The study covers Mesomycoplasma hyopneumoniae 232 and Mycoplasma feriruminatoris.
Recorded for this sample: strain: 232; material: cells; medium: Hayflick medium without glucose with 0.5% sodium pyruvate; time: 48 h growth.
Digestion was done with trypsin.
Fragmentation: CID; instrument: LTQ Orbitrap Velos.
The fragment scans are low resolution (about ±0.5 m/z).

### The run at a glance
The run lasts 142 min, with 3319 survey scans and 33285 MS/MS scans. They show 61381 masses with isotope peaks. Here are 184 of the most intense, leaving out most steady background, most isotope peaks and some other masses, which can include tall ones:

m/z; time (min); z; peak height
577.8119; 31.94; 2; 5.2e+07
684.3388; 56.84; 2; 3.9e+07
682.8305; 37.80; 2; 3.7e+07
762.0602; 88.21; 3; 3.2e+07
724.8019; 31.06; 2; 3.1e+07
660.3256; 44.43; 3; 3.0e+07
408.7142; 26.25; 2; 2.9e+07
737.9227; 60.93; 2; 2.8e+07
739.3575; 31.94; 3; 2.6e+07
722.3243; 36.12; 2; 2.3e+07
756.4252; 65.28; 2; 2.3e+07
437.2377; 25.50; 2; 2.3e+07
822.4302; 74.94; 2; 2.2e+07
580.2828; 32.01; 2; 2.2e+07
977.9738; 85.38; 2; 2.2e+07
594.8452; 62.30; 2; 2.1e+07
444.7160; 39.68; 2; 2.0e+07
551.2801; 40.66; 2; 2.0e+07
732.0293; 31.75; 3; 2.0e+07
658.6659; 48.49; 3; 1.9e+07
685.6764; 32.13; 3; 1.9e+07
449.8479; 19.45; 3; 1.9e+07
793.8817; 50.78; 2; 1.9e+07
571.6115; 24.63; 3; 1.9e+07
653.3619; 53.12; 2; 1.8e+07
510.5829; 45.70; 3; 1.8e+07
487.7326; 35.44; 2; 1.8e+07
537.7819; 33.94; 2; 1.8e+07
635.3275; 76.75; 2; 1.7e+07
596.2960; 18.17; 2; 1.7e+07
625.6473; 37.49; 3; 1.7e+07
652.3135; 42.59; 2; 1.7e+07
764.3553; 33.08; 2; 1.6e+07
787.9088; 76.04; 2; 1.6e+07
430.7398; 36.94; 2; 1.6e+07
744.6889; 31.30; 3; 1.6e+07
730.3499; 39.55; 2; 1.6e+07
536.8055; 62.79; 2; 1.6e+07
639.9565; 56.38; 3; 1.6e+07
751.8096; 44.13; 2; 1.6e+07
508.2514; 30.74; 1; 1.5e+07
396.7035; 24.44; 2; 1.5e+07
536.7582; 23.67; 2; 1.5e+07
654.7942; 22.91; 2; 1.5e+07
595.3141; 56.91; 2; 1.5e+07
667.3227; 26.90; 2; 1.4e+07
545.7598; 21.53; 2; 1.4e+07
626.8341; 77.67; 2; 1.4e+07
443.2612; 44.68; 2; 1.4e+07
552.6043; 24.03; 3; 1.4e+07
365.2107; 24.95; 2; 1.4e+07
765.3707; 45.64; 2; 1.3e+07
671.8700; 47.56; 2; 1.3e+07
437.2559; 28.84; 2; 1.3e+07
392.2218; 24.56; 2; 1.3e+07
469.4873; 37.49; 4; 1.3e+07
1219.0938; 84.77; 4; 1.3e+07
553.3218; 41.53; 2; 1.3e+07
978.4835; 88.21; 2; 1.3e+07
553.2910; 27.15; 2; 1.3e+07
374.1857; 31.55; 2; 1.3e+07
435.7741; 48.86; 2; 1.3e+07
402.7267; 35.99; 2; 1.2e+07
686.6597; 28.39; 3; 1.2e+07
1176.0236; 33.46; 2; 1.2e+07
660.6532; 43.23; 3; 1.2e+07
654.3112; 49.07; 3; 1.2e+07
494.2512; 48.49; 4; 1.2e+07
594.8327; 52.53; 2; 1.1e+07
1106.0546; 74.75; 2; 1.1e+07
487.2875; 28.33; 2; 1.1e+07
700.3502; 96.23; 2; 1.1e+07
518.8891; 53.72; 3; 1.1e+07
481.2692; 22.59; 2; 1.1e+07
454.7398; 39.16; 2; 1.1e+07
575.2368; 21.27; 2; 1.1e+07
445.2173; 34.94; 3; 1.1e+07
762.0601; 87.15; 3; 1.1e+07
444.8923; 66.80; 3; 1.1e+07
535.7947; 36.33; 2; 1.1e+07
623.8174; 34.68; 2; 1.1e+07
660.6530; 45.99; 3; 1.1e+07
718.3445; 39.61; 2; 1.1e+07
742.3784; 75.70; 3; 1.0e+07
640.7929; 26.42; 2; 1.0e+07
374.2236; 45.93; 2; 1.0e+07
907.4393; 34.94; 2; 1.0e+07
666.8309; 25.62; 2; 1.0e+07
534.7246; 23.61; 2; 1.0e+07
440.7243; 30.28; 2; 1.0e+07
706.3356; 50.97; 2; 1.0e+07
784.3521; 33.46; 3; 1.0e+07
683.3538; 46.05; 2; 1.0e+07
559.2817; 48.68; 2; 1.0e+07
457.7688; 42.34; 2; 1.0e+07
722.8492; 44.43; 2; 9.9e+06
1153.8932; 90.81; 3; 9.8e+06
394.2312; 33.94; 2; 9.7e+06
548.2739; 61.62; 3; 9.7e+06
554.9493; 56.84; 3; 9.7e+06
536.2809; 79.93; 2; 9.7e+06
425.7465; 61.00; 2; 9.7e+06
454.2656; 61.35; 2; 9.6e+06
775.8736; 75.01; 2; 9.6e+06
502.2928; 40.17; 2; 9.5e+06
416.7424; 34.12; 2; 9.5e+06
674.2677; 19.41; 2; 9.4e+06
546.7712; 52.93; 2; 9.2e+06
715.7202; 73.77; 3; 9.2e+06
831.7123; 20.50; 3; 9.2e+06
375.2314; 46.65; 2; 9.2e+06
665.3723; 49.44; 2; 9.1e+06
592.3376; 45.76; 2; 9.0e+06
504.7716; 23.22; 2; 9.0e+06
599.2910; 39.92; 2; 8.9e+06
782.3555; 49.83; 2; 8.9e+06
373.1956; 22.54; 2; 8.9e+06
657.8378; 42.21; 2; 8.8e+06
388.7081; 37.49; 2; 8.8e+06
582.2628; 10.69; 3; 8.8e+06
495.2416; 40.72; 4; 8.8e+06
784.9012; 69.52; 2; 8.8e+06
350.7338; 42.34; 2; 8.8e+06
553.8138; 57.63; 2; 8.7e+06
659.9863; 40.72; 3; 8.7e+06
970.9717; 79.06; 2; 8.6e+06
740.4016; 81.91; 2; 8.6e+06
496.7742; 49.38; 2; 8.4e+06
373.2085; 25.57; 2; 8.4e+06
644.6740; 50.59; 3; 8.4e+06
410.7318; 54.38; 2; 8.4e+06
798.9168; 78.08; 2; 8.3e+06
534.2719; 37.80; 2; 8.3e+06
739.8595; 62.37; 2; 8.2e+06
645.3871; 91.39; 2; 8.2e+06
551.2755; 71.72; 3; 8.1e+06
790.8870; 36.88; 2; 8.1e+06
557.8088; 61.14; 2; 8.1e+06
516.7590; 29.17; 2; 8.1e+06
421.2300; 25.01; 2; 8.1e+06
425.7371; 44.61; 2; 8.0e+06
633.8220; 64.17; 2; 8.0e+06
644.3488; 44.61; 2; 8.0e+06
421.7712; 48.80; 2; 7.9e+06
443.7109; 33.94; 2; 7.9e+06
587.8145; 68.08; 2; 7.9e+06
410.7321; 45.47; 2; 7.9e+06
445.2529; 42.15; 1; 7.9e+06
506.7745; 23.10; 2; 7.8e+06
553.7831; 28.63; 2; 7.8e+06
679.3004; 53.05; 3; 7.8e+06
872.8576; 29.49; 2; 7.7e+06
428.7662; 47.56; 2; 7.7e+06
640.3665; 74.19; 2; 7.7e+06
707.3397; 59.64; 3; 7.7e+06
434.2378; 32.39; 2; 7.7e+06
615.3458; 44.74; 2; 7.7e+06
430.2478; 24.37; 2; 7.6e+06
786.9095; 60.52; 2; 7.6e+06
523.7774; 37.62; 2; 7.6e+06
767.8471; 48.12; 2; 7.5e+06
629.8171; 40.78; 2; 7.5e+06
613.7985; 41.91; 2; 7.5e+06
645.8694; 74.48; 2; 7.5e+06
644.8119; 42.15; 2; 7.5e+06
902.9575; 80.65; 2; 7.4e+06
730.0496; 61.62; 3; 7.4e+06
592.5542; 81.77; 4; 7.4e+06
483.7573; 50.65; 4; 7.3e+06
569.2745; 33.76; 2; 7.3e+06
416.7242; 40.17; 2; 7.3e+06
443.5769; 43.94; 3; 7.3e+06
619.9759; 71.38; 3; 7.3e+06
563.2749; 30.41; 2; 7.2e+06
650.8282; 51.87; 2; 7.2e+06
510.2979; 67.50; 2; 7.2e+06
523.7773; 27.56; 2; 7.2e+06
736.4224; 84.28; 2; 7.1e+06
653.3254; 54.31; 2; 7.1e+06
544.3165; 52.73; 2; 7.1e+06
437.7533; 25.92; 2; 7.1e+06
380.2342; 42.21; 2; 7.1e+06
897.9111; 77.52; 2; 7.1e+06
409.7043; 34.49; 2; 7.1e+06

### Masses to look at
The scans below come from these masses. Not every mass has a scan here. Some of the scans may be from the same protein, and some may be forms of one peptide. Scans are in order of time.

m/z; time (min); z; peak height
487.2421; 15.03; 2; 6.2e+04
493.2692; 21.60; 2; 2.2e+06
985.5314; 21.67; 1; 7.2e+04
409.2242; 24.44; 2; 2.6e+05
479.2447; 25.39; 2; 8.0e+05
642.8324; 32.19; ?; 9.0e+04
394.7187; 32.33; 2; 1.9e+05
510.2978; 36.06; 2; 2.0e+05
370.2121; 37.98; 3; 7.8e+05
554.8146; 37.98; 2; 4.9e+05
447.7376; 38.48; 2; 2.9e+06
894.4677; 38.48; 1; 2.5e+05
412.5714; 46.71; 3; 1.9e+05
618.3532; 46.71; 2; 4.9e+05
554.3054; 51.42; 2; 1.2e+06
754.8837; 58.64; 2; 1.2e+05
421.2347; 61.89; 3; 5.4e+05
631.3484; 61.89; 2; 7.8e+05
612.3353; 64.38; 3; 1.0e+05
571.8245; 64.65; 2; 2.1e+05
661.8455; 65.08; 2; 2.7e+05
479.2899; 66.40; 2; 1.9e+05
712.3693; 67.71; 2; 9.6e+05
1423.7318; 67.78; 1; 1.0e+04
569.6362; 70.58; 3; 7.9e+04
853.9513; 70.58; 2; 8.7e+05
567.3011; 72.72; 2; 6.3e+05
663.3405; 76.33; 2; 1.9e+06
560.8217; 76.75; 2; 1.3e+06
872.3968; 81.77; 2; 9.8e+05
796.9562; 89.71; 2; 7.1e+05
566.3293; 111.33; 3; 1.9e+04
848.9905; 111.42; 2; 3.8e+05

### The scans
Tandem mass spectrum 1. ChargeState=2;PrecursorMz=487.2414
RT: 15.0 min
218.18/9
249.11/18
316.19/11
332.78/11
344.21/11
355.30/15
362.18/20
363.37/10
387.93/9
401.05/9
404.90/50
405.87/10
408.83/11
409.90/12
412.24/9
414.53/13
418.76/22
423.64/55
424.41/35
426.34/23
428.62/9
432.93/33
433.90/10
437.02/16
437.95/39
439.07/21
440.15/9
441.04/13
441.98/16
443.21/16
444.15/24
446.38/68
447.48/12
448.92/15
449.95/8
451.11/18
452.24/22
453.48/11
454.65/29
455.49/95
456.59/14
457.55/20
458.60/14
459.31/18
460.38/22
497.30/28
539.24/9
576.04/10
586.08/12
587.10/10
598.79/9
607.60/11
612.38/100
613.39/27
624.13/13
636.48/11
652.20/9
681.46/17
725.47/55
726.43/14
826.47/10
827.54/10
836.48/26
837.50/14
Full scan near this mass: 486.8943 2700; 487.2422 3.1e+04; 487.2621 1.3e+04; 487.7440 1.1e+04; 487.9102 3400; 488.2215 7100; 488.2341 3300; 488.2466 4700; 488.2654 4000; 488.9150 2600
Ranked matches:
#1 M(ox)TIDAAHAK - 0.99
Source protein: Phosphoenolpyruvate-protein phosphotransferase (ptsI, Q600I5, Mesomycoplasma hyopneumoniae)
Annotated peaks:
218.18  y2
355.30  y3
426.34  y4
497.30  y5
612.38  y6
725.47  y7
826.47  y8
249.11  b2
362.18  b3
344.21  b3-H2O
613.39  y6 iso1
726.43  y7 iso1

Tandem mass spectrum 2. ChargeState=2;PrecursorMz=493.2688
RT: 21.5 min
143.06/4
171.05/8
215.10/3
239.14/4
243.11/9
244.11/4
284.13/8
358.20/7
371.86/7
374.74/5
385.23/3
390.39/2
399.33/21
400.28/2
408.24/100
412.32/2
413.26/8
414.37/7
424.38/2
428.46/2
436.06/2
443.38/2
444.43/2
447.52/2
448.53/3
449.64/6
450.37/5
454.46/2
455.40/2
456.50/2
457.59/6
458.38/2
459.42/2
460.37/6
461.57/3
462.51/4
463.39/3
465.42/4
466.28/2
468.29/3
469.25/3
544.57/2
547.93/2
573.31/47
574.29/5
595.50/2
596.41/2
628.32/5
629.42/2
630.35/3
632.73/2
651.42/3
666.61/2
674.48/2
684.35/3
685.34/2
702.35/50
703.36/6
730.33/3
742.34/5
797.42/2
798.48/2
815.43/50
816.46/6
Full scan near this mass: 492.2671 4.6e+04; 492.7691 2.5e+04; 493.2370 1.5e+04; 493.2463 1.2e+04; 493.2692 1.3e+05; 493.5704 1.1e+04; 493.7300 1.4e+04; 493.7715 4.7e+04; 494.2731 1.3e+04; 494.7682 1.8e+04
Ranked matches:
#1 AVIESQNPK - 0.99
Source protein: Phosphoenolpyruvate-protein phosphotransferase (ptsI, Q600I5, Mesomycoplasma hyopneumoniae)
Annotated peaks:
358.20  y3
573.31  y5
702.35  y6
815.43  y7
408.24  y7^2
171.05  b2
284.13  b3
413.26  b4
628.32  b6
742.34  b7
468.29  y4-H2O
469.25  y4-NH3
684.35  y6-H2O
797.42  y7-H2O
399.33  y7-H2O^2
143.06  a2
385.23  a4
574.29  y5 iso1
629.42  b6 iso1
703.36  y6 iso1
816.46  y7 iso1

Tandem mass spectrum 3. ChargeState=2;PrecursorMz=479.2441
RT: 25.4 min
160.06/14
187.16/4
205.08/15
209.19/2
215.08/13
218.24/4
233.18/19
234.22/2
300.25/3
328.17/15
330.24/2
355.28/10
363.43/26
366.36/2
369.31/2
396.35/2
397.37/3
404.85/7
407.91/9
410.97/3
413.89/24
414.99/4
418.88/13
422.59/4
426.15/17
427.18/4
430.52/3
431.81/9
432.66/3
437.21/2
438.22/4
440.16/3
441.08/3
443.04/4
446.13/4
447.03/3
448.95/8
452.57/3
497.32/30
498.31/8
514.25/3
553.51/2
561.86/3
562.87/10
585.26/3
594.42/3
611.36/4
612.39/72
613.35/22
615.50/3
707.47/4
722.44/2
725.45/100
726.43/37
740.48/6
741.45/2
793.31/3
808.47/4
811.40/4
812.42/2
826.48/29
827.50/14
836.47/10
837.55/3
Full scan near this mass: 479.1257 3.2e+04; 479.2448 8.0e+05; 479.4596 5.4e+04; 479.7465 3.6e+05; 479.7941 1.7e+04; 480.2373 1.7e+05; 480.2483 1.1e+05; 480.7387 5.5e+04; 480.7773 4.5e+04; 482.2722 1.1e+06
Relative to scan 1, this peptide measures about 15.99 Da lighter. The peaks in common include that scan's y2, y3, y5, y6, y7 and y8. Shifted by that mass: that scan's b2 to 233.18.
Ranked matches:
#1 MTIDAAHAK - 0.99
Source protein: Phosphoenolpyruvate-protein phosphotransferase (ptsI, Q600I5, Mesomycoplasma hyopneumoniae)
Annotated peaks:
218.24  y2
355.28  y3
497.32  y5
612.39  y6
725.45  y7
363.43  y7^2
826.48  y8
413.89  y8^2
233.18  b2
740.48  b7
811.40  b8
594.42  y6-H2O
707.47  y7-H2O
808.47  y8-H2O
215.08  b2-H2O
328.17  b3-H2O
514.25  b5-H2O
585.26  b6-H2O
722.44  b7-H2O
205.08  a2
498.31  y5 iso1
613.35  y6 iso1
726.43  y7 iso1
741.45  b7 iso1
812.42  b8 iso1
827.50  y8 iso1

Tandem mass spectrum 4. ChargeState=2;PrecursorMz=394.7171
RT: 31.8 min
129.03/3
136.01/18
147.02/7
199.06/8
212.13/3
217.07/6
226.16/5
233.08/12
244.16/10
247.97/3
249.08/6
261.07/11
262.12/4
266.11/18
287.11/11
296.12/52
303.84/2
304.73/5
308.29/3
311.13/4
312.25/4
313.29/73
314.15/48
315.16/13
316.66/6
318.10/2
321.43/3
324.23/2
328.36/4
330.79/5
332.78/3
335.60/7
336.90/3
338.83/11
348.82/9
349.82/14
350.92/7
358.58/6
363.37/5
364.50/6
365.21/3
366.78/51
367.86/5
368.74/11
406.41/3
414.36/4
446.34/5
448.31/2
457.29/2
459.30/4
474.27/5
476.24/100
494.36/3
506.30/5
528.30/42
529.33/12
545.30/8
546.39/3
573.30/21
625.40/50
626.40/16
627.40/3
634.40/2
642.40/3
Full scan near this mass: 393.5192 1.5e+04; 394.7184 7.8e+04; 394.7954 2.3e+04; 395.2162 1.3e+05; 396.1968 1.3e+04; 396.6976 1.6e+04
Ranked matches:
#1 YPNVAPK - 0.99
Source protein: Phosphoenolpyruvate-protein phosphotransferase (ptsI, Q600I5, Mesomycoplasma hyopneumoniae)
Annotated peaks:
147.02  y1
244.16  y2
315.16  y3
528.30  y5
625.40  y6
313.29  y6^2
261.07  b2
474.27  b4
545.30  b5
642.40  b6
226.16  y2-H2O
457.29  b4-NH3
233.08  a2
529.33  y5 iso1
546.39  b5 iso1
626.40  y6 iso1

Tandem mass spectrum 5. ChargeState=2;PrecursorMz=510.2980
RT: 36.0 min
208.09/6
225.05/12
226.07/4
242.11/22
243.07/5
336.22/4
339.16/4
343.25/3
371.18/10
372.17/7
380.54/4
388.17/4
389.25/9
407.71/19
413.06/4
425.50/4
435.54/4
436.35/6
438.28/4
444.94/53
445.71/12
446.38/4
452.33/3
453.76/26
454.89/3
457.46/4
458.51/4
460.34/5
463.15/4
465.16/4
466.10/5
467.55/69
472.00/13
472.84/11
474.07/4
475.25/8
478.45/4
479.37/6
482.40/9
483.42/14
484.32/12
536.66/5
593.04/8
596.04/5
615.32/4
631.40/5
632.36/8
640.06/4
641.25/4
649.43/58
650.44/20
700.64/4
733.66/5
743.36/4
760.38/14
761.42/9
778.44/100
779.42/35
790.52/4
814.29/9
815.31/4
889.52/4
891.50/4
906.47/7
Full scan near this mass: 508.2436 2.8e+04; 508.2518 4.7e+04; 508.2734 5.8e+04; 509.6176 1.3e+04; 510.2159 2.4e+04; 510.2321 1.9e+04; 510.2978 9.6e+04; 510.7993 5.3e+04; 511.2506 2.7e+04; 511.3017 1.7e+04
Ranked matches:
#1 LQEFLNKK - 0.70
Source protein: Phosphoenolpyruvate-protein phosphotransferase (ptsI, Q600I5, Mesomycoplasma hyopneumoniae), if the peptide is right
Annotated peaks:
389.25  y3
649.43  y5
778.44  y6
906.47  y7
453.76  y7^2
242.11  b2
371.18  b3
632.36  y5-NH3
760.38  y6-H2O
889.52  y7-NH3
444.94  y7-H2O^2
225.05  b2-NH3
343.25  a3
650.44  y5 iso1
779.42  y6 iso1

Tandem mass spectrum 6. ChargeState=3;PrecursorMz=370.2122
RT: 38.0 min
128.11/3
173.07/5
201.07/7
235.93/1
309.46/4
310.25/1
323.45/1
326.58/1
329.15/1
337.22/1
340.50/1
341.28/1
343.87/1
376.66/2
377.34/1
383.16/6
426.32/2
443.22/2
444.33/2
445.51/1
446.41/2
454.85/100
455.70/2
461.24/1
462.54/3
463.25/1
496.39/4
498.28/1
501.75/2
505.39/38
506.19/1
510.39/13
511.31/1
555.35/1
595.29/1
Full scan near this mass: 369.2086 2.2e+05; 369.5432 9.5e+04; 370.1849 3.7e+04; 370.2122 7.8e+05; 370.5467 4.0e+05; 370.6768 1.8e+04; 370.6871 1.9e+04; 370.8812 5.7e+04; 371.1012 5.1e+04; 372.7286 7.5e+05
Ranked matches:
#1 VTGVANALAHR - 0.99
Annotated peaks:
383.16  y3
376.66  y7^2
426.32  y8^2
454.85  y9^2
505.39  y10^2
201.07  b2
173.07  a2

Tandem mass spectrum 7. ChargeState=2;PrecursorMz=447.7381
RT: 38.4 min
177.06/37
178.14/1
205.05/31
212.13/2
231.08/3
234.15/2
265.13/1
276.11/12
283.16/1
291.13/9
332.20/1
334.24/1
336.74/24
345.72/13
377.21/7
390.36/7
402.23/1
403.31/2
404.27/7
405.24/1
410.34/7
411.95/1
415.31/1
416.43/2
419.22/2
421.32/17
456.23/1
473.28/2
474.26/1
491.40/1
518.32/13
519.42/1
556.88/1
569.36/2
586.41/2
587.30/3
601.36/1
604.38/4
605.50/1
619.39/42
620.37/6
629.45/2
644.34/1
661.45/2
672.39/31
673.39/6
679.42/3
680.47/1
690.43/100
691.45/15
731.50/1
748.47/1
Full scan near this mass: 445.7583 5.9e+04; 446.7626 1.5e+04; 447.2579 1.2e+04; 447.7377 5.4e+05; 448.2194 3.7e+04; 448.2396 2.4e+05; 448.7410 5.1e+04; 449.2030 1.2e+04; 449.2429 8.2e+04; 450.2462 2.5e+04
Ranked matches:
#1 GFATNIGSK - 0.99
Source protein: Phosphoenolpyruvate-protein phosphotransferase (ptsI, Q600I5, Mesomycoplasma hyopneumoniae)
Annotated peaks:
234.15  y2
291.13  y3
404.27  y4
518.32  y5
619.39  y6
690.43  y7
345.72  y7^2
419.22  y8^2
205.05  b2
276.11  b3
377.21  b4
604.38  b6
336.74  y7-H2O^2
410.34  y8-H2O^2
587.30  b6-NH3
177.06  a2
405.24  y4 iso1
519.42  y5 iso1
605.50  b6 iso1
620.37  y6 iso1
691.45  y7 iso1

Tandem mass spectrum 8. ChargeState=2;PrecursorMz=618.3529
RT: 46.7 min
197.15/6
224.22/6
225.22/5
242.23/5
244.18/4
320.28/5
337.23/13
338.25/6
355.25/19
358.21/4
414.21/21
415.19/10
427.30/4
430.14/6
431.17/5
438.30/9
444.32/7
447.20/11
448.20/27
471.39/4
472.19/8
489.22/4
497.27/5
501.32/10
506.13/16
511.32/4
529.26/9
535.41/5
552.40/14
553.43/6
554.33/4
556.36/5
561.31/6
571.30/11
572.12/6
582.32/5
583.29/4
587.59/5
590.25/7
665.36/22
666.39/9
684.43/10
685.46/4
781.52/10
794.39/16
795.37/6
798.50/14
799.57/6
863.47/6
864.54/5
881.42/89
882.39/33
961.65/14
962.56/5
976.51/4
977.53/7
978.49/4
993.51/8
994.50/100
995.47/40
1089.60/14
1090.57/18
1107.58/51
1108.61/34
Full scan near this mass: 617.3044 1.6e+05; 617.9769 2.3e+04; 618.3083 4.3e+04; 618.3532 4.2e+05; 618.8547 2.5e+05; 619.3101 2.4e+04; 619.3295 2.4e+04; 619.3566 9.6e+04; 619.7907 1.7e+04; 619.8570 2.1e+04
Ranked matches:
#1 KLISELNYQK - 0.99
Source protein: Phosphoenolpyruvate-protein phosphotransferase (ptsI, Q600I5, Mesomycoplasma hyopneumoniae)
Annotated peaks:
438.30  y3
552.40  y4
665.36  y5
794.39  y6
881.42  y7
994.50  y8
1107.58  y9
242.23  b2
355.25  b3
571.30  b5
684.43  b6
798.50  b7
961.65  b8
1089.60  b9
863.47  y7-H2O
976.51  y8-H2O
977.53  y8-NH3
1090.57  y9-NH3
224.22  b2-H2O
337.23  b3-H2O
781.52  b7-NH3
414.21  a4
685.46  b6 iso1
795.37  y6 iso1
799.57  b7 iso1
882.39  y7 iso1
962.56  b8 iso1
978.49  y8-NH3 iso1
995.47  y8 iso1
1108.61  y9 iso1

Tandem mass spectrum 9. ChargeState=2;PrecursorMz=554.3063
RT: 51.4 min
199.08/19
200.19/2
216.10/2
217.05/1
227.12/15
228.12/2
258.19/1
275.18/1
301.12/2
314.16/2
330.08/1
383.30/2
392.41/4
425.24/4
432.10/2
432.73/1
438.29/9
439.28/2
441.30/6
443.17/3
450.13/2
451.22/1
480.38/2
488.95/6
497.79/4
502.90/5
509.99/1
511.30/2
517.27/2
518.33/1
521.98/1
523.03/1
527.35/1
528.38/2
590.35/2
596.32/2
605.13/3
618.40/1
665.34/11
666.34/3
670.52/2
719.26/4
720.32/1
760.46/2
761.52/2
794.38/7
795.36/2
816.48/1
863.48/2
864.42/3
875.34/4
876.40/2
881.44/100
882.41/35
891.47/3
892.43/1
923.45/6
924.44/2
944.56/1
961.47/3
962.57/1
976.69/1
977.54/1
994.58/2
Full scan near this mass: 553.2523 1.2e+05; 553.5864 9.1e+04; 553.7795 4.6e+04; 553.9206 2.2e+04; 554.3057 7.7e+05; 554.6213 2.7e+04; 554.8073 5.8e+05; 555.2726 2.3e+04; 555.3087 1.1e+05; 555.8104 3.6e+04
Compared with scan 8, the neutral mass is about 128.09 Da lighter. Shared peaks include that scan's y3, y5, y6, y7 and y8. Moved by the same mass: scan 8's b3 to 227.12 (b2 here), b5 to 443.17 (b4 here), b9 to 961.47 (b8 here).
Ranked matches:
#1 LISELNYQK - 0.99
Source protein: Phosphoenolpyruvate-protein phosphotransferase (ptsI, Q600I5, Mesomycoplasma hyopneumoniae)
Annotated peaks:
438.29  y3
665.34  y5
794.38  y6
881.44  y7
441.30  y7^2
994.58  y8
497.79  y8^2
227.12  b2
443.17  b4
961.47  b8
863.48  y7-H2O
864.42  y7-NH3
425.24  b4-H2O
199.08  a2
439.28  y3 iso1
666.34  y5 iso1
795.36  y6 iso1
882.41  y7 iso1
962.57  b8 iso1

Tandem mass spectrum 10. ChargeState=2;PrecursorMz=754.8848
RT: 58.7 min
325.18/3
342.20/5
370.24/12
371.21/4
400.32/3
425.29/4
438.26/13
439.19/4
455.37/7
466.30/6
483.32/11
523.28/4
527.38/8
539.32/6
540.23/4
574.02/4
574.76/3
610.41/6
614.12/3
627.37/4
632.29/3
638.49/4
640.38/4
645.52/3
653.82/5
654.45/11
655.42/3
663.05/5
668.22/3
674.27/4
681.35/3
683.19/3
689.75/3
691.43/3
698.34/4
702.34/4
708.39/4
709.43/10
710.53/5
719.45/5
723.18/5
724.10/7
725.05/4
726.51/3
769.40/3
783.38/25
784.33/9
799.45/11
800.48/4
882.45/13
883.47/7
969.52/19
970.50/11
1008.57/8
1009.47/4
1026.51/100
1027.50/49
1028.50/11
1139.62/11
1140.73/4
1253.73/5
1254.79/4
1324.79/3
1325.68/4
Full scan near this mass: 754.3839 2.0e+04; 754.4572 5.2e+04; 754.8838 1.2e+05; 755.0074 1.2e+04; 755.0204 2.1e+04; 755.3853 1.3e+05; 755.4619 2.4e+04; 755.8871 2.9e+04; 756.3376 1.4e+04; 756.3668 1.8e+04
Ranked matches:
#1 IAANIGSVEDSYAAK - 0.99
Source protein: Phosphoenolpyruvate-protein phosphotransferase (ptsI, Q600I5, Mesomycoplasma hyopneumoniae)
Annotated peaks:
539.32  y5
654.45  y6
783.38  y7
882.45  y8
969.52  y9
1026.51  y10
1139.62  y11
1253.73  y12
1324.79  y13
370.24  b4
483.32  b5
627.37  b7
726.51  b8
1008.57  y10-H2O
466.30  b5-NH3
523.28  b6-NH3
610.41  b7-NH3
708.39  b8-H2O
709.43  b8-NH3
342.20  a4
455.37  a5
371.21  b4 iso1
655.42  y6 iso1
710.53  b8-NH3 iso1
784.33  y7 iso1
883.47  y8 iso1
1027.50  y10 iso1
1140.73  y11 iso1
1254.79  y12 iso1

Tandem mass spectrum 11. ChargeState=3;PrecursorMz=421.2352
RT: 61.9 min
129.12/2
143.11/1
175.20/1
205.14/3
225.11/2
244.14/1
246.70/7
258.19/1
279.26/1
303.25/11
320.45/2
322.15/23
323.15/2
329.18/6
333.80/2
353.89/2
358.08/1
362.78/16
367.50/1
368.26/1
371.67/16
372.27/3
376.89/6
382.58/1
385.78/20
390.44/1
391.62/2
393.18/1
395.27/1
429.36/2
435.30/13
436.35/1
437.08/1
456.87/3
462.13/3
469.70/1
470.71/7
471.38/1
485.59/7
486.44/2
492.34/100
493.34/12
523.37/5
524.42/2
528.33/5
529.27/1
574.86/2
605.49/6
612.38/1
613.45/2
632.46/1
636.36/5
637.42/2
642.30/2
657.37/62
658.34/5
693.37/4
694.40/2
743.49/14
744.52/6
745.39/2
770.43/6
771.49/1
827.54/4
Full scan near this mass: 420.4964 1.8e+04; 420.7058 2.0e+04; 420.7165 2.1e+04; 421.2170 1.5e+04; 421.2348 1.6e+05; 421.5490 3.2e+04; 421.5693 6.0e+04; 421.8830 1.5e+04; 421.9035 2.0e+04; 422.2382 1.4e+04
Ranked matches:
#1 KVNADEIGLFR - 0.99
Source protein: Phosphoenolpyruvate-protein phosphotransferase (ptsI, Q600I5, Mesomycoplasma hyopneumoniae)
Annotated peaks:
322.15  y2
435.30  y3
492.34  y4
246.70  y4^2
605.49  y5
303.25  y5^2
528.33  b5
657.37  b6
329.18  b6^2
770.43  b7
385.78  b7^2
827.54  b8
470.71  b9^2
376.89  b7-H2O^2
436.35  y3 iso1
493.34  y4 iso1
529.27  b5 iso1
658.34  b6 iso1
771.49  b7 iso1

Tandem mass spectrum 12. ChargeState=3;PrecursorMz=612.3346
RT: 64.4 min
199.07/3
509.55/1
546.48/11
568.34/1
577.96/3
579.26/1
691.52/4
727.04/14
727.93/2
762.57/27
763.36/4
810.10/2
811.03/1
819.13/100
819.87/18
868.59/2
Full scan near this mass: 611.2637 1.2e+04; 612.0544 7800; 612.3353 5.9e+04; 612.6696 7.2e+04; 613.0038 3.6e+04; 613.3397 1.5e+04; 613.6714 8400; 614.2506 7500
Ranked matches:
#1 VVIAANIGSVEDSYAAKK - 0.90
Source protein: Phosphoenolpyruvate-protein phosphotransferase (ptsI, Q600I5, Mesomycoplasma hyopneumoniae)
Annotated peaks:
577.96  y11^2
691.52  y13^2
727.04  y14^2
762.57  y15^2
819.13  y16^2
546.48  y16^3
868.59  y17^2
199.07  b2
568.34  b6
810.10  y16-H2O^2

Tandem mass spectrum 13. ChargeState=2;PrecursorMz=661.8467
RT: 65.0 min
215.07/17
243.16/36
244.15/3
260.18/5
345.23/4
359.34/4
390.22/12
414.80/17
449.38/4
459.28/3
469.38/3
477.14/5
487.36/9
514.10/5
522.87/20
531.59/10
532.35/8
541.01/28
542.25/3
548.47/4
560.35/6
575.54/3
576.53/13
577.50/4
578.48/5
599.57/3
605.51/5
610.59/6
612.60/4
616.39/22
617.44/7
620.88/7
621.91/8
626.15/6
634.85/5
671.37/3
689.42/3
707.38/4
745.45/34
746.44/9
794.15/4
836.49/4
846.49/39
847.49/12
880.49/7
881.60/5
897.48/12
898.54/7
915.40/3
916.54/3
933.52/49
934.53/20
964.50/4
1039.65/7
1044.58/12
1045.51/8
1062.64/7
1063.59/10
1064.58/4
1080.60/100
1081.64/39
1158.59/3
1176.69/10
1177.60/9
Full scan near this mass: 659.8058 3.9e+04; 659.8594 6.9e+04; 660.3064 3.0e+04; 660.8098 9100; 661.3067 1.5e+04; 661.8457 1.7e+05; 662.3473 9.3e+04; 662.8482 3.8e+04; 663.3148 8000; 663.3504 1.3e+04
Ranked matches:
#1 LEFSTEEQVIK - 0.99
Source protein: Phosphoenolpyruvate-protein phosphotransferase (ptsI, Q600I5, Mesomycoplasma hyopneumoniae)
Annotated peaks:
260.18  y2
359.34  y3
487.36  y4
616.39  y5
745.45  y6
846.49  y7
933.52  y8
1080.60  y9
541.01  y9^2
605.51  y10^2
243.16  b2
390.22  b3
477.14  b4
707.38  b6
836.49  b7
964.50  b8
1176.69  b10
469.38  y4-H2O
414.80  y7-H2O^2
1062.64  y9-H2O
459.28  b4-H2O
560.35  b5-H2O
689.42  b6-H2O
1158.59  b10-H2O
215.07  a2
449.38  a4
1063.59  b9 or y9-NH3
617.44  y5 iso1
746.44  y6 iso1
847.49  y7 iso1
934.53  y8 iso1
1081.64  y9 iso1
1177.60  b10 iso1

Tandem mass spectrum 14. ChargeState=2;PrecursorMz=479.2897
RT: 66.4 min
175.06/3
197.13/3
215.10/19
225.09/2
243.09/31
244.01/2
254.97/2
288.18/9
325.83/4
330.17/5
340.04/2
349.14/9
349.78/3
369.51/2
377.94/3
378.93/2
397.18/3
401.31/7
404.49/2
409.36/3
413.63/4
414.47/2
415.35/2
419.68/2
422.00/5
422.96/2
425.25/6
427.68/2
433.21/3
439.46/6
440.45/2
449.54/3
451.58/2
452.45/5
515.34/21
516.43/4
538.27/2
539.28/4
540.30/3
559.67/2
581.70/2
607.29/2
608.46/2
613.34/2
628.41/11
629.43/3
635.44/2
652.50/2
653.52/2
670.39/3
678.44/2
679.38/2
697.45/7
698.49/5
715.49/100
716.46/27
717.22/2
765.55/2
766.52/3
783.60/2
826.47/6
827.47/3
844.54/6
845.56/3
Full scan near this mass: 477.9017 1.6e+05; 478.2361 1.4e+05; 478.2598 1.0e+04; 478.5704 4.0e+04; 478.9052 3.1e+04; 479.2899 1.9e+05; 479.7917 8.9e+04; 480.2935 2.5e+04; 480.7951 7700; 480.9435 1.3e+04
Ranked matches:
#1 LESLNLIR - 0.99
Source protein: Phosphoenolpyruvate-protein phosphotransferase (ptsI, Q600I5, Mesomycoplasma hyopneumoniae)
Annotated peaks:
175.06  y1
288.18  y2
401.31  y3
515.34  y4
628.41  y5
715.49  y6
844.54  y7
243.09  b2
330.17  b3
670.39  b6
697.45  y6-H2O
349.14  y6-H2O^2
826.47  y7-H2O
225.09  b2-H2O
425.25  b4-H2O
539.28  b5-H2O
766.52  b7-NH3
215.10  a2
516.43  y4 iso1
629.43  y5 iso1
716.46  y6 iso1
845.56  y7 iso1

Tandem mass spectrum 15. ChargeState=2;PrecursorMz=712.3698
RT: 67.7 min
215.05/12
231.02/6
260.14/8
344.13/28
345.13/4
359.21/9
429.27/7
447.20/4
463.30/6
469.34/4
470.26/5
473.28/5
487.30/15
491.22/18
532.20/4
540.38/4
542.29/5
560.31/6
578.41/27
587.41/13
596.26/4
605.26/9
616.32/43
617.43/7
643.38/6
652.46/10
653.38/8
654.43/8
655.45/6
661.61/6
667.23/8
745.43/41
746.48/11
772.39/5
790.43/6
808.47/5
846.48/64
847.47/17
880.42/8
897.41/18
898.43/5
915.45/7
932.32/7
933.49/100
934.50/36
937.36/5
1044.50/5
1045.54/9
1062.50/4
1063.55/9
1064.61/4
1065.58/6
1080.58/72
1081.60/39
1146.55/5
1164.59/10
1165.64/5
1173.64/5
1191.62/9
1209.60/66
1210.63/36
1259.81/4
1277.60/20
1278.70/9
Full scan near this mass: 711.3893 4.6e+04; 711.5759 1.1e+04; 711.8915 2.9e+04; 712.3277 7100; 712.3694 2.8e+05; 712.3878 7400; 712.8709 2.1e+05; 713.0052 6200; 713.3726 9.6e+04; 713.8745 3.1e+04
Relative to scan 13, the neutral mass is about 101.05 Da heavier. The peaks in common include that scan's y3, y4, y5, y6, y7, y8, y9 and y10^2. Shifted by that mass: that scan's b2 to 344.13 (b3 here), b3 to 491.22 (b4 here), b4 to 578.41 (b5 here), b6 to 808.47 (b7 here), b7 to 937.36 (b8 here).
Ranked matches:
#1 TLEFSTEEQVIK - 0.99
Source protein: Phosphoenolpyruvate-protein phosphotransferase (ptsI, Q600I5, Mesomycoplasma hyopneumoniae)
Annotated peaks:
260.14  y2
359.21  y3
487.30  y4
616.32  y5
745.43  y6
846.48  y7
933.49  y8
1080.58  y9
1209.60  y10
605.26  y10^2
215.05  b2
344.13  b3
491.22  b4
578.41  b5
808.47  b7
937.36  b8
1065.58  b9
1164.59  b10
1277.60  b11
469.34  y4-H2O
470.26  y4-NH3
915.45  y8-H2O
1062.50  y9-H2O
1063.55  y9-NH3
1191.62  y10-H2O
473.28  b4-H2O
560.31  b5-H2O
790.43  b7-H2O
1146.55  b10-H2O
463.30  a4
617.43  y5 iso1
746.48  y6 iso1
847.47  y7 iso1
934.50  y8 iso1
1064.61  y9-NH3 iso1
1081.60  y9 iso1
1165.64  b10 iso1
1210.63  y10 iso1
1278.70  b11 iso1

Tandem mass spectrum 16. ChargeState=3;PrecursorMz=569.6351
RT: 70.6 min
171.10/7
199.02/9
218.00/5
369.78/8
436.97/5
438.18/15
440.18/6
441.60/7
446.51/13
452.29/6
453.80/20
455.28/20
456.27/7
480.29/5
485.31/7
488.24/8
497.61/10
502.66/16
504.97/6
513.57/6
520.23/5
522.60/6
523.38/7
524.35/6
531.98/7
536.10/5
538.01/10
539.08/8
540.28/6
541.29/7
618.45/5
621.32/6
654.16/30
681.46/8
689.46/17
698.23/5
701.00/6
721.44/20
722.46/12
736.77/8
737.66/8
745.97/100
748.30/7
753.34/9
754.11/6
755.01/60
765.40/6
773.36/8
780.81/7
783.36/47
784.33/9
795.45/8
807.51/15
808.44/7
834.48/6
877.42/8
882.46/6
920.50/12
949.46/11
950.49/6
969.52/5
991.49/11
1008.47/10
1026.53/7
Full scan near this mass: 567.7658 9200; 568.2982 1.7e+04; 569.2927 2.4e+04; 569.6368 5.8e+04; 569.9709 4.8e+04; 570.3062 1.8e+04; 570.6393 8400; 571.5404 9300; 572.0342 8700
Against scan 12, this peptide measures about 128.10 Da lighter. The peaks in common include that scan's b2. Moved by the same mass, divided by the ion's charge: scan 12's y11^2 to 513.57 (y10^2 here), y15^2 to 698.23 (y14^2 here), y16^2 to 755.01 (y15^2 here).
Ranked matches:
#1 VVIAANIGSVEDSYAAK - 0.99
Source protein: Phosphoenolpyruvate-protein phosphotransferase (ptsI, Q600I5, Mesomycoplasma hyopneumoniae)
Annotated peaks:
218.00  y2
452.29  y4
654.16  y6
783.36  y7
882.46  y8
441.60  y8^2
969.52  y9
485.31  y9^2
1026.53  y10
513.57  y10^2
698.23  y14^2
755.01  y15^2
199.02  b2
681.46  b7
369.78  b8^2
780.81  b16^2
689.46  y14-H2O^2
795.45  y16-H2O^2
453.80  b10-H2O^2
171.10  a2
784.33  y7 iso1

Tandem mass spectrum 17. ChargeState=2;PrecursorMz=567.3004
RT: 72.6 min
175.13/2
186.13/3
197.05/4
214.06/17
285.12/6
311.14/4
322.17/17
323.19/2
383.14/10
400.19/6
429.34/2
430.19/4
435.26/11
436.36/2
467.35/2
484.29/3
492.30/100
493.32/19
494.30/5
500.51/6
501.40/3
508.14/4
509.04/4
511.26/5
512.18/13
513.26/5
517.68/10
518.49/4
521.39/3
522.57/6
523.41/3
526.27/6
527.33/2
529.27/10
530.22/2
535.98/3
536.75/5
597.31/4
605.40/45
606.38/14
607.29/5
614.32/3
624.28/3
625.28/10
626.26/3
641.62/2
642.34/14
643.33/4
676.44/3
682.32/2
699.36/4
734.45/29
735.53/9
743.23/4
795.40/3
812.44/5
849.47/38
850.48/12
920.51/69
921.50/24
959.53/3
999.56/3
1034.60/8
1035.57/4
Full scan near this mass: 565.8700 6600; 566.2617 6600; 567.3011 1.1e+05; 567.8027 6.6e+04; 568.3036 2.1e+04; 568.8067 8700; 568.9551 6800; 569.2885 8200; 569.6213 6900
Relative to scan 11, this peptide measures about 128.10 Da lighter. Shared peaks include scan 11's y2, y3, y4 and y5. Moved by the same mass: that scan's b5 to 400.19 (b4 here), b6 to 529.27 (b5 here), b7 to 642.34 (b6 here), b8 to 699.36 (b7 here).
Ranked matches:
#1 VNADEIGLFR - 0.99
Source protein: Phosphoenolpyruvate-protein phosphotransferase (ptsI, Q600I5, Mesomycoplasma hyopneumoniae)
Annotated peaks:
175.13  y1
322.17  y2
435.26  y3
492.30  y4
605.40  y5
734.45  y6
849.47  y7
920.51  y8
1034.60  y9
517.68  y9^2
214.06  b2
285.12  b3
400.19  b4
529.27  b5
642.34  b6
699.36  b7
812.44  b8
959.53  b9
197.05  b2-NH3
383.14  b4-NH3
511.26  b5-H2O
512.18  b5-NH3
624.28  b6-H2O
625.28  b6-NH3
682.32  b7-NH3
795.40  b8-NH3
186.13  a2
614.32  a6
436.36  y3 iso1
493.32  y4 iso1
513.26  b5-NH3 iso1
530.22  b5 iso1
606.38  y5 iso1
626.26  b6-NH3 iso1
643.33  b6 iso1
735.53  y6 iso1
850.48  y7 iso1
921.50  y8 iso1
1035.57  y9 iso1

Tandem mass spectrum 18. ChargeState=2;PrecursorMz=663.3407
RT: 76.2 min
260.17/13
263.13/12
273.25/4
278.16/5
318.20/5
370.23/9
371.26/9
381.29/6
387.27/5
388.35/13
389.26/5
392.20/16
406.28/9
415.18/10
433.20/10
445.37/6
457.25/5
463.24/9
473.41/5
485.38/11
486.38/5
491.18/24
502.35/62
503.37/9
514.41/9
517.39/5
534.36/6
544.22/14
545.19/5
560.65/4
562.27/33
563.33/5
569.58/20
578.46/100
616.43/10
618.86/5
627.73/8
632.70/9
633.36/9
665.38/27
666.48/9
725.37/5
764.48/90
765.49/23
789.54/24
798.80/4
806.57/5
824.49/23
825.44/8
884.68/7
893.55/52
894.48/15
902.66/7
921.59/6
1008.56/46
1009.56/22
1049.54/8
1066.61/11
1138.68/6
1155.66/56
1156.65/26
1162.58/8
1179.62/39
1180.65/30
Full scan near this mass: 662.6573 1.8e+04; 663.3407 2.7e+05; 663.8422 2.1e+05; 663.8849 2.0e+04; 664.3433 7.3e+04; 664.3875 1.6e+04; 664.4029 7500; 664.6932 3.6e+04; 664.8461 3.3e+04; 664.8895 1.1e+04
Ranked matches:
#1 AVFDEVYNQIK - 0.99
Source protein: Phosphoenolpyruvate-protein phosphotransferase (ptsI, Q600I5, Mesomycoplasma hyopneumoniae)
Annotated peaks:
260.17  y2
388.35  y3
502.35  y4
665.38  y5
764.48  y6
893.55  y7
1008.56  y8
1155.66  y9
578.46  y9^2
318.20  b3
433.20  b4
562.27  b5
824.49  b7
1066.61  b9
1179.62  b10
370.23  y3-H2O
371.26  y3-NH3
485.38  y4-NH3
1138.68  y9-NH3
618.86  y10-H2O^2
415.18  b4-H2O
544.22  b5-H2O
806.57  b7-H2O
921.59  b8-NH3
1049.54  b9-NH3
1162.58  b10-NH3
534.36  a5
633.36  a6
389.26  y3 iso1
486.38  y4-NH3 iso1
503.37  y4 iso1
545.19  b5-H2O iso1
563.33  b5 iso1
666.48  y5 iso1
765.49  y6 iso1
825.44  b7 iso1
894.48  y7 iso1
1009.56  y8 iso1
1156.65  y9 iso1
1180.65  b10 iso1

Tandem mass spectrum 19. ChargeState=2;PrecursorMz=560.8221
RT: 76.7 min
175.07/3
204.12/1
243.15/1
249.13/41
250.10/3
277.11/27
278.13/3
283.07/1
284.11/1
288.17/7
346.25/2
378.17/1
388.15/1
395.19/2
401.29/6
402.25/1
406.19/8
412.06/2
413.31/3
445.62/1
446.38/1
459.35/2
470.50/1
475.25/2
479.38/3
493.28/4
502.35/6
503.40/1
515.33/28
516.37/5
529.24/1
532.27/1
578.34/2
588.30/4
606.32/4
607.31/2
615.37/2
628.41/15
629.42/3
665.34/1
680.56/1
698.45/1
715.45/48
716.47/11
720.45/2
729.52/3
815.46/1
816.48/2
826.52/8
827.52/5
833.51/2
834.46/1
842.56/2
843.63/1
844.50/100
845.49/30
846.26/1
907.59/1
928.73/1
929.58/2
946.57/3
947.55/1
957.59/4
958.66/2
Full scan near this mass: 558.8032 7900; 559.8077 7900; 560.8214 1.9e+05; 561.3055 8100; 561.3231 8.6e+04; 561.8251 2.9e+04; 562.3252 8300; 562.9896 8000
Compared with scan 14, the neutral mass is about 163.06 Da heavier. Shared peaks include scan 14's y1, y2, y3, y4, y5, y6 and y7. Moved by the same mass: scan 14's b2 to 406.19 (b3 here), b3 to 493.28 (b4 here).
Ranked matches:
#1 YLESLNLIR - 0.99
Source protein: Phosphoenolpyruvate-protein phosphotransferase (ptsI, Q600I5, Mesomycoplasma hyopneumoniae)
Annotated peaks:
175.07  y1
288.17  y2
401.29  y3
515.33  y4
628.41  y5
715.45  y6
844.50  y7
957.59  y8
479.38  y8^2
277.11  b2
406.19  b3
493.28  b4
606.32  b5
946.57  b8
826.52  y7-H2O
588.30  b5-H2O
816.48  b7-NH3
929.58  b8-NH3
249.13  a2
402.25  y3 iso1
516.37  y4 iso1
607.31  b5 iso1
629.42  y5 iso1
716.47  y6 iso1
845.49  y7 iso1
947.55  b8 iso1
958.66  y8 iso1

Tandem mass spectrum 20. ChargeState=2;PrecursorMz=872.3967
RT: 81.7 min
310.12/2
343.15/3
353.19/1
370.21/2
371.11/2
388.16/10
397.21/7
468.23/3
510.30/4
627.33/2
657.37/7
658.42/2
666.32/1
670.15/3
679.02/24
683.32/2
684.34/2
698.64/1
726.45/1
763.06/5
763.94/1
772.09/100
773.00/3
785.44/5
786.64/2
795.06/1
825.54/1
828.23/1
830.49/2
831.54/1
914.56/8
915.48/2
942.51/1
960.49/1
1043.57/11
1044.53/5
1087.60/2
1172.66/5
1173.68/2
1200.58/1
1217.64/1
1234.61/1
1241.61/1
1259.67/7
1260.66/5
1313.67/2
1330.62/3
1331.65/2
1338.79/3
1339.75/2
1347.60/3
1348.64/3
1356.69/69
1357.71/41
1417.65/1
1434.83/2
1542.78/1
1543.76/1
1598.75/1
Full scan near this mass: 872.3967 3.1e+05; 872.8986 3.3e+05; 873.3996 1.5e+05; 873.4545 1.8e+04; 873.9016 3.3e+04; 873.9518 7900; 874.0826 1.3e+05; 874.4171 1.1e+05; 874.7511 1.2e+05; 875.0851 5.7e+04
Ranked matches:
#1 SNWPSEEEQFLSYK - 0.99
Source protein: Phosphoenolpyruvate-protein phosphotransferase (ptsI, Q600I5, Mesomycoplasma hyopneumoniae)
Annotated peaks:
397.21  y3
510.30  y4
657.37  y5
785.44  y6
914.56  y7
1043.57  y8
1172.66  y9
1259.67  y10
1356.69  y11
679.02  y11^2
772.09  y12^2
388.16  b3
1347.60  b11
1338.79  y11-H2O
763.06  y12-H2O^2
370.21  b3-H2O
468.23  b4-NH3
1330.62  b11-NH3
658.42  y5 iso1
786.64  y6 iso1
915.48  y7 iso1
1044.53  y8 iso1
1173.68  y9 iso1
1260.66  y10 iso1
1331.65  b11-NH3 iso1
1339.75  y11-H2O iso1
1348.64  b11 iso1
1357.71  y11 iso1

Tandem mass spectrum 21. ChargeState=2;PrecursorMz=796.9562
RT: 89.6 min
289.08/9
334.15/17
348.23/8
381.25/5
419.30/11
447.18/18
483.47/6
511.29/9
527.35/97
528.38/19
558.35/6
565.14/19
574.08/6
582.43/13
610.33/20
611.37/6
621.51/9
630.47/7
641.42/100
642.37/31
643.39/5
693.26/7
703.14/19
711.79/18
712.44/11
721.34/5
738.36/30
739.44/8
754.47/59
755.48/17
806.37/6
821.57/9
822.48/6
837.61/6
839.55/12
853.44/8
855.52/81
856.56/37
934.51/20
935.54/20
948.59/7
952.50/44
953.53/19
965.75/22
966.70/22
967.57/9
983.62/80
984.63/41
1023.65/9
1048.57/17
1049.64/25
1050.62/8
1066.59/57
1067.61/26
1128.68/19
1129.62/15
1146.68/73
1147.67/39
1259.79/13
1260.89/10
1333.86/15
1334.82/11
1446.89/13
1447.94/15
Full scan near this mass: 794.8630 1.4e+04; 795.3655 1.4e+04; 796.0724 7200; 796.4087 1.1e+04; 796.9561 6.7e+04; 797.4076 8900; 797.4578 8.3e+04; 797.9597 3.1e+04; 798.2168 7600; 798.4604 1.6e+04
Ranked matches:
#1 VAYLYQTLNPGLLK - 0.99
Source protein: Phosphoenolpyruvate-protein phosphotransferase (ptsI, Q600I5, Mesomycoplasma hyopneumoniae)
Annotated peaks:
527.35  y5
641.42  y6
754.47  y7
855.52  y8
983.62  y9
1146.68  y10
574.08  y10^2
1259.79  y11
630.47  y11^2
334.15  b3
447.18  b4
610.33  b5
738.36  b6
839.55  b7
952.50  b8
1066.59  b9
1333.86  b12
1446.89  b13
837.61  y8-H2O
483.47  y9-H2O^2
1128.68  y10-H2O
621.51  y11-H2O^2
721.34  b6-NH3
934.51  b8-H2O
1048.57  b9-H2O
419.30  a4
582.43  a5
528.38  y5 iso1
611.37  b5 iso1
642.37  y6 iso1
739.44  b6 iso1
755.48  y7 iso1
856.56  y8 iso1
953.53  b8 iso1
984.63  y9 iso1
1067.61  b9 iso1
1147.67  y10 iso1
1260.89  y11 iso1
1334.82  b12 iso1
1447.94  b13 iso1

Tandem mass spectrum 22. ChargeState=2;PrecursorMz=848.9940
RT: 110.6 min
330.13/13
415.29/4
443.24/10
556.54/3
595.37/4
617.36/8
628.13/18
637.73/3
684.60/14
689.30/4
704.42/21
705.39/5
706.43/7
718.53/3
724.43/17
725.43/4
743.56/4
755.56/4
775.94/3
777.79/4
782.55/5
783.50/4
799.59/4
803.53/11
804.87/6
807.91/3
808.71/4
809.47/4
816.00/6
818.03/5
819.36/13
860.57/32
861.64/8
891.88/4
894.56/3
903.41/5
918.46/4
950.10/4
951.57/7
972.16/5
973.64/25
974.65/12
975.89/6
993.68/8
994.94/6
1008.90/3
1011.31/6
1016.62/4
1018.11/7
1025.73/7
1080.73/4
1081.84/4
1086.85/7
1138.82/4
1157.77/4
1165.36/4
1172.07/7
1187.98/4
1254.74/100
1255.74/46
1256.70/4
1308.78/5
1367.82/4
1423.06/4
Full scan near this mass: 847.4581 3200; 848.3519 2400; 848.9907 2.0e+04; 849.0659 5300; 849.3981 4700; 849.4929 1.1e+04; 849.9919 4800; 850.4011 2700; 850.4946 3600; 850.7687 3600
Ranked matches:
#1 SLEIPAILGVSDILEK - 0.99
Source protein: Phosphoenolpyruvate-protein phosphotransferase (ptsI, Q600I5, Mesomycoplasma hyopneumoniae)
Annotated peaks:
617.36  y5
704.42  y6
803.53  y7
860.57  y8
973.64  y9
1157.77  y11
1254.74  y12
628.13  y12^2
1367.82  y13
684.60  y13^2
330.13  b3
443.24  b4
724.43  b7
894.56  b9
993.68  b10
1080.73  b11
1308.78  b13
706.43  b7-H2O
415.29  a4
705.39  y6 iso1
725.43  b7 iso1
861.64  y8 iso1
974.65  y9 iso1
1255.74  y12 iso1

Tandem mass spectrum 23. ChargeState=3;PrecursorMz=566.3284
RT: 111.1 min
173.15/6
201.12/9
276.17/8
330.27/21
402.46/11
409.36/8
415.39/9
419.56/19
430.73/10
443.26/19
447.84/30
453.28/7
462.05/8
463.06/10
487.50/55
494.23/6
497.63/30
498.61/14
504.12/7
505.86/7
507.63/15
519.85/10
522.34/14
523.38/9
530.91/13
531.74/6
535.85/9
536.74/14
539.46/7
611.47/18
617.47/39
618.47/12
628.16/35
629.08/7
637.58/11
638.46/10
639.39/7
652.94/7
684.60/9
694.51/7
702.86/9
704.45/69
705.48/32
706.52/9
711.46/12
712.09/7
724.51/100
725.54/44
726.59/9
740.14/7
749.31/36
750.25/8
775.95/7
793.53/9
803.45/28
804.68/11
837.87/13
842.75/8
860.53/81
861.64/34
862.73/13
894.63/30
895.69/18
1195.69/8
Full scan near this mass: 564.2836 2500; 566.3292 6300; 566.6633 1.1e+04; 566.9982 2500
The same neutral mass as scan 22, at another charge. The peaks in common include that scan's b7, b9, y5, y6, y7, y8, y12^2 and y13^2.
Ranked matches:
#1 SLEIPAILGVSDILEK - 0.99
Source protein: Phosphoenolpyruvate-protein phosphotransferase (ptsI, Q600I5, Mesomycoplasma hyopneumoniae)
Annotated peaks:
276.17  y2
617.47  y5
704.45  y6
803.45  y7
402.46  y7^2
860.53  y8
430.73  y8^2
487.50  y9^2
628.16  y12^2
684.60  y13^2
749.31  y14^2
201.12  b2
330.27  b3
443.26  b4
611.47  b6
724.51  b7
419.56  b8^2
894.63  b9
447.84  b9^2
497.63  b10^2
1195.69  b12
711.46  b14^2
775.95  b15^2
740.14  y14-H2O^2
522.34  b5-H2O
173.15  a2
415.39  a4
618.47  y5 iso1
705.48  y6 iso1
725.54  b7 iso1
861.64  y8 iso1
895.69  b9 iso1

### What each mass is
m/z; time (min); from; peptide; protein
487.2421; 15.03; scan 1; M(ox)TIDAAHAK; ptsI
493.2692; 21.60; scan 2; AVIESQNPK; ptsI
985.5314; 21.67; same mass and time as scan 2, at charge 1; AVIESQNPK; ptsI
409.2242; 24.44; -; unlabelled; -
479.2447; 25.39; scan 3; MTIDAAHAK; ptsI
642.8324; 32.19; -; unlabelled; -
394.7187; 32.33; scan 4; YPNVAPK; ptsI
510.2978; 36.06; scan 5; LQEFLNKK (uncertain); ptsI, if the peptide is right
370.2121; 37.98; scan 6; VTGVANALAHR; -
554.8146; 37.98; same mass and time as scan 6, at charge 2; VTGVANALAHR; -
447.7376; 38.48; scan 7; GFATNIGSK; ptsI
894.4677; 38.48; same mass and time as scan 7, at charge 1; GFATNIGSK; ptsI
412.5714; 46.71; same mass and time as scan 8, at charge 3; KLISELNYQK; ptsI
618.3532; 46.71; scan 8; KLISELNYQK; ptsI
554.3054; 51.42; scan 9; LISELNYQK; ptsI
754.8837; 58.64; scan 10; IAANIGSVEDSYAAK; ptsI
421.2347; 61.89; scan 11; KVNADEIGLFR; ptsI
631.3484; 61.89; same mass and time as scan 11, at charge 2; KVNADEIGLFR; ptsI
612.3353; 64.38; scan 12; VVIAANIGSVEDSYAAKK; ptsI
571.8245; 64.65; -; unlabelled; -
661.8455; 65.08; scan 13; LEFSTEEQVIK; ptsI
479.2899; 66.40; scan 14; LESLNLIR; ptsI
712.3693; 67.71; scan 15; TLEFSTEEQVIK; ptsI
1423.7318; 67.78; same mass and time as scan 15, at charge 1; TLEFSTEEQVIK; ptsI
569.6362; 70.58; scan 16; VVIAANIGSVEDSYAAK; ptsI
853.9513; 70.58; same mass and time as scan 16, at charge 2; VVIAANIGSVEDSYAAK; ptsI
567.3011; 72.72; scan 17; VNADEIGLFR; ptsI
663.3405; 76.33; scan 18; AVFDEVYNQIK; ptsI
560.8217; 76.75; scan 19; YLESLNLIR; ptsI
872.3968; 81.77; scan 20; SNWPSEEEQFLSYK; ptsI
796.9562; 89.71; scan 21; VAYLYQTLNPGLLK; ptsI
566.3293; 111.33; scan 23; SLEIPAILGVSDILEK; ptsI
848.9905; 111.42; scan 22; SLEIPAILGVSDILEK; ptsI

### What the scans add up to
- Scans 1, 2, 3, 4, 7, 8, 9, 10, 11, 12, 13, 14, 15, 16, 17, 18, 19, 20, 21, 22 and 23: 19 peptides of Phosphoenolpyruvate-protein phosphotransferase (ptsI, Q600I5, Mesomycoplasma hyopneumoniae). These scans cover residues 180-188, 198-213, 271-298, 307-329, 406-416, 419-425, 474-487, 491-499, 539-548 and 556-576 of its 578 residues. Scan 5 may belong here too.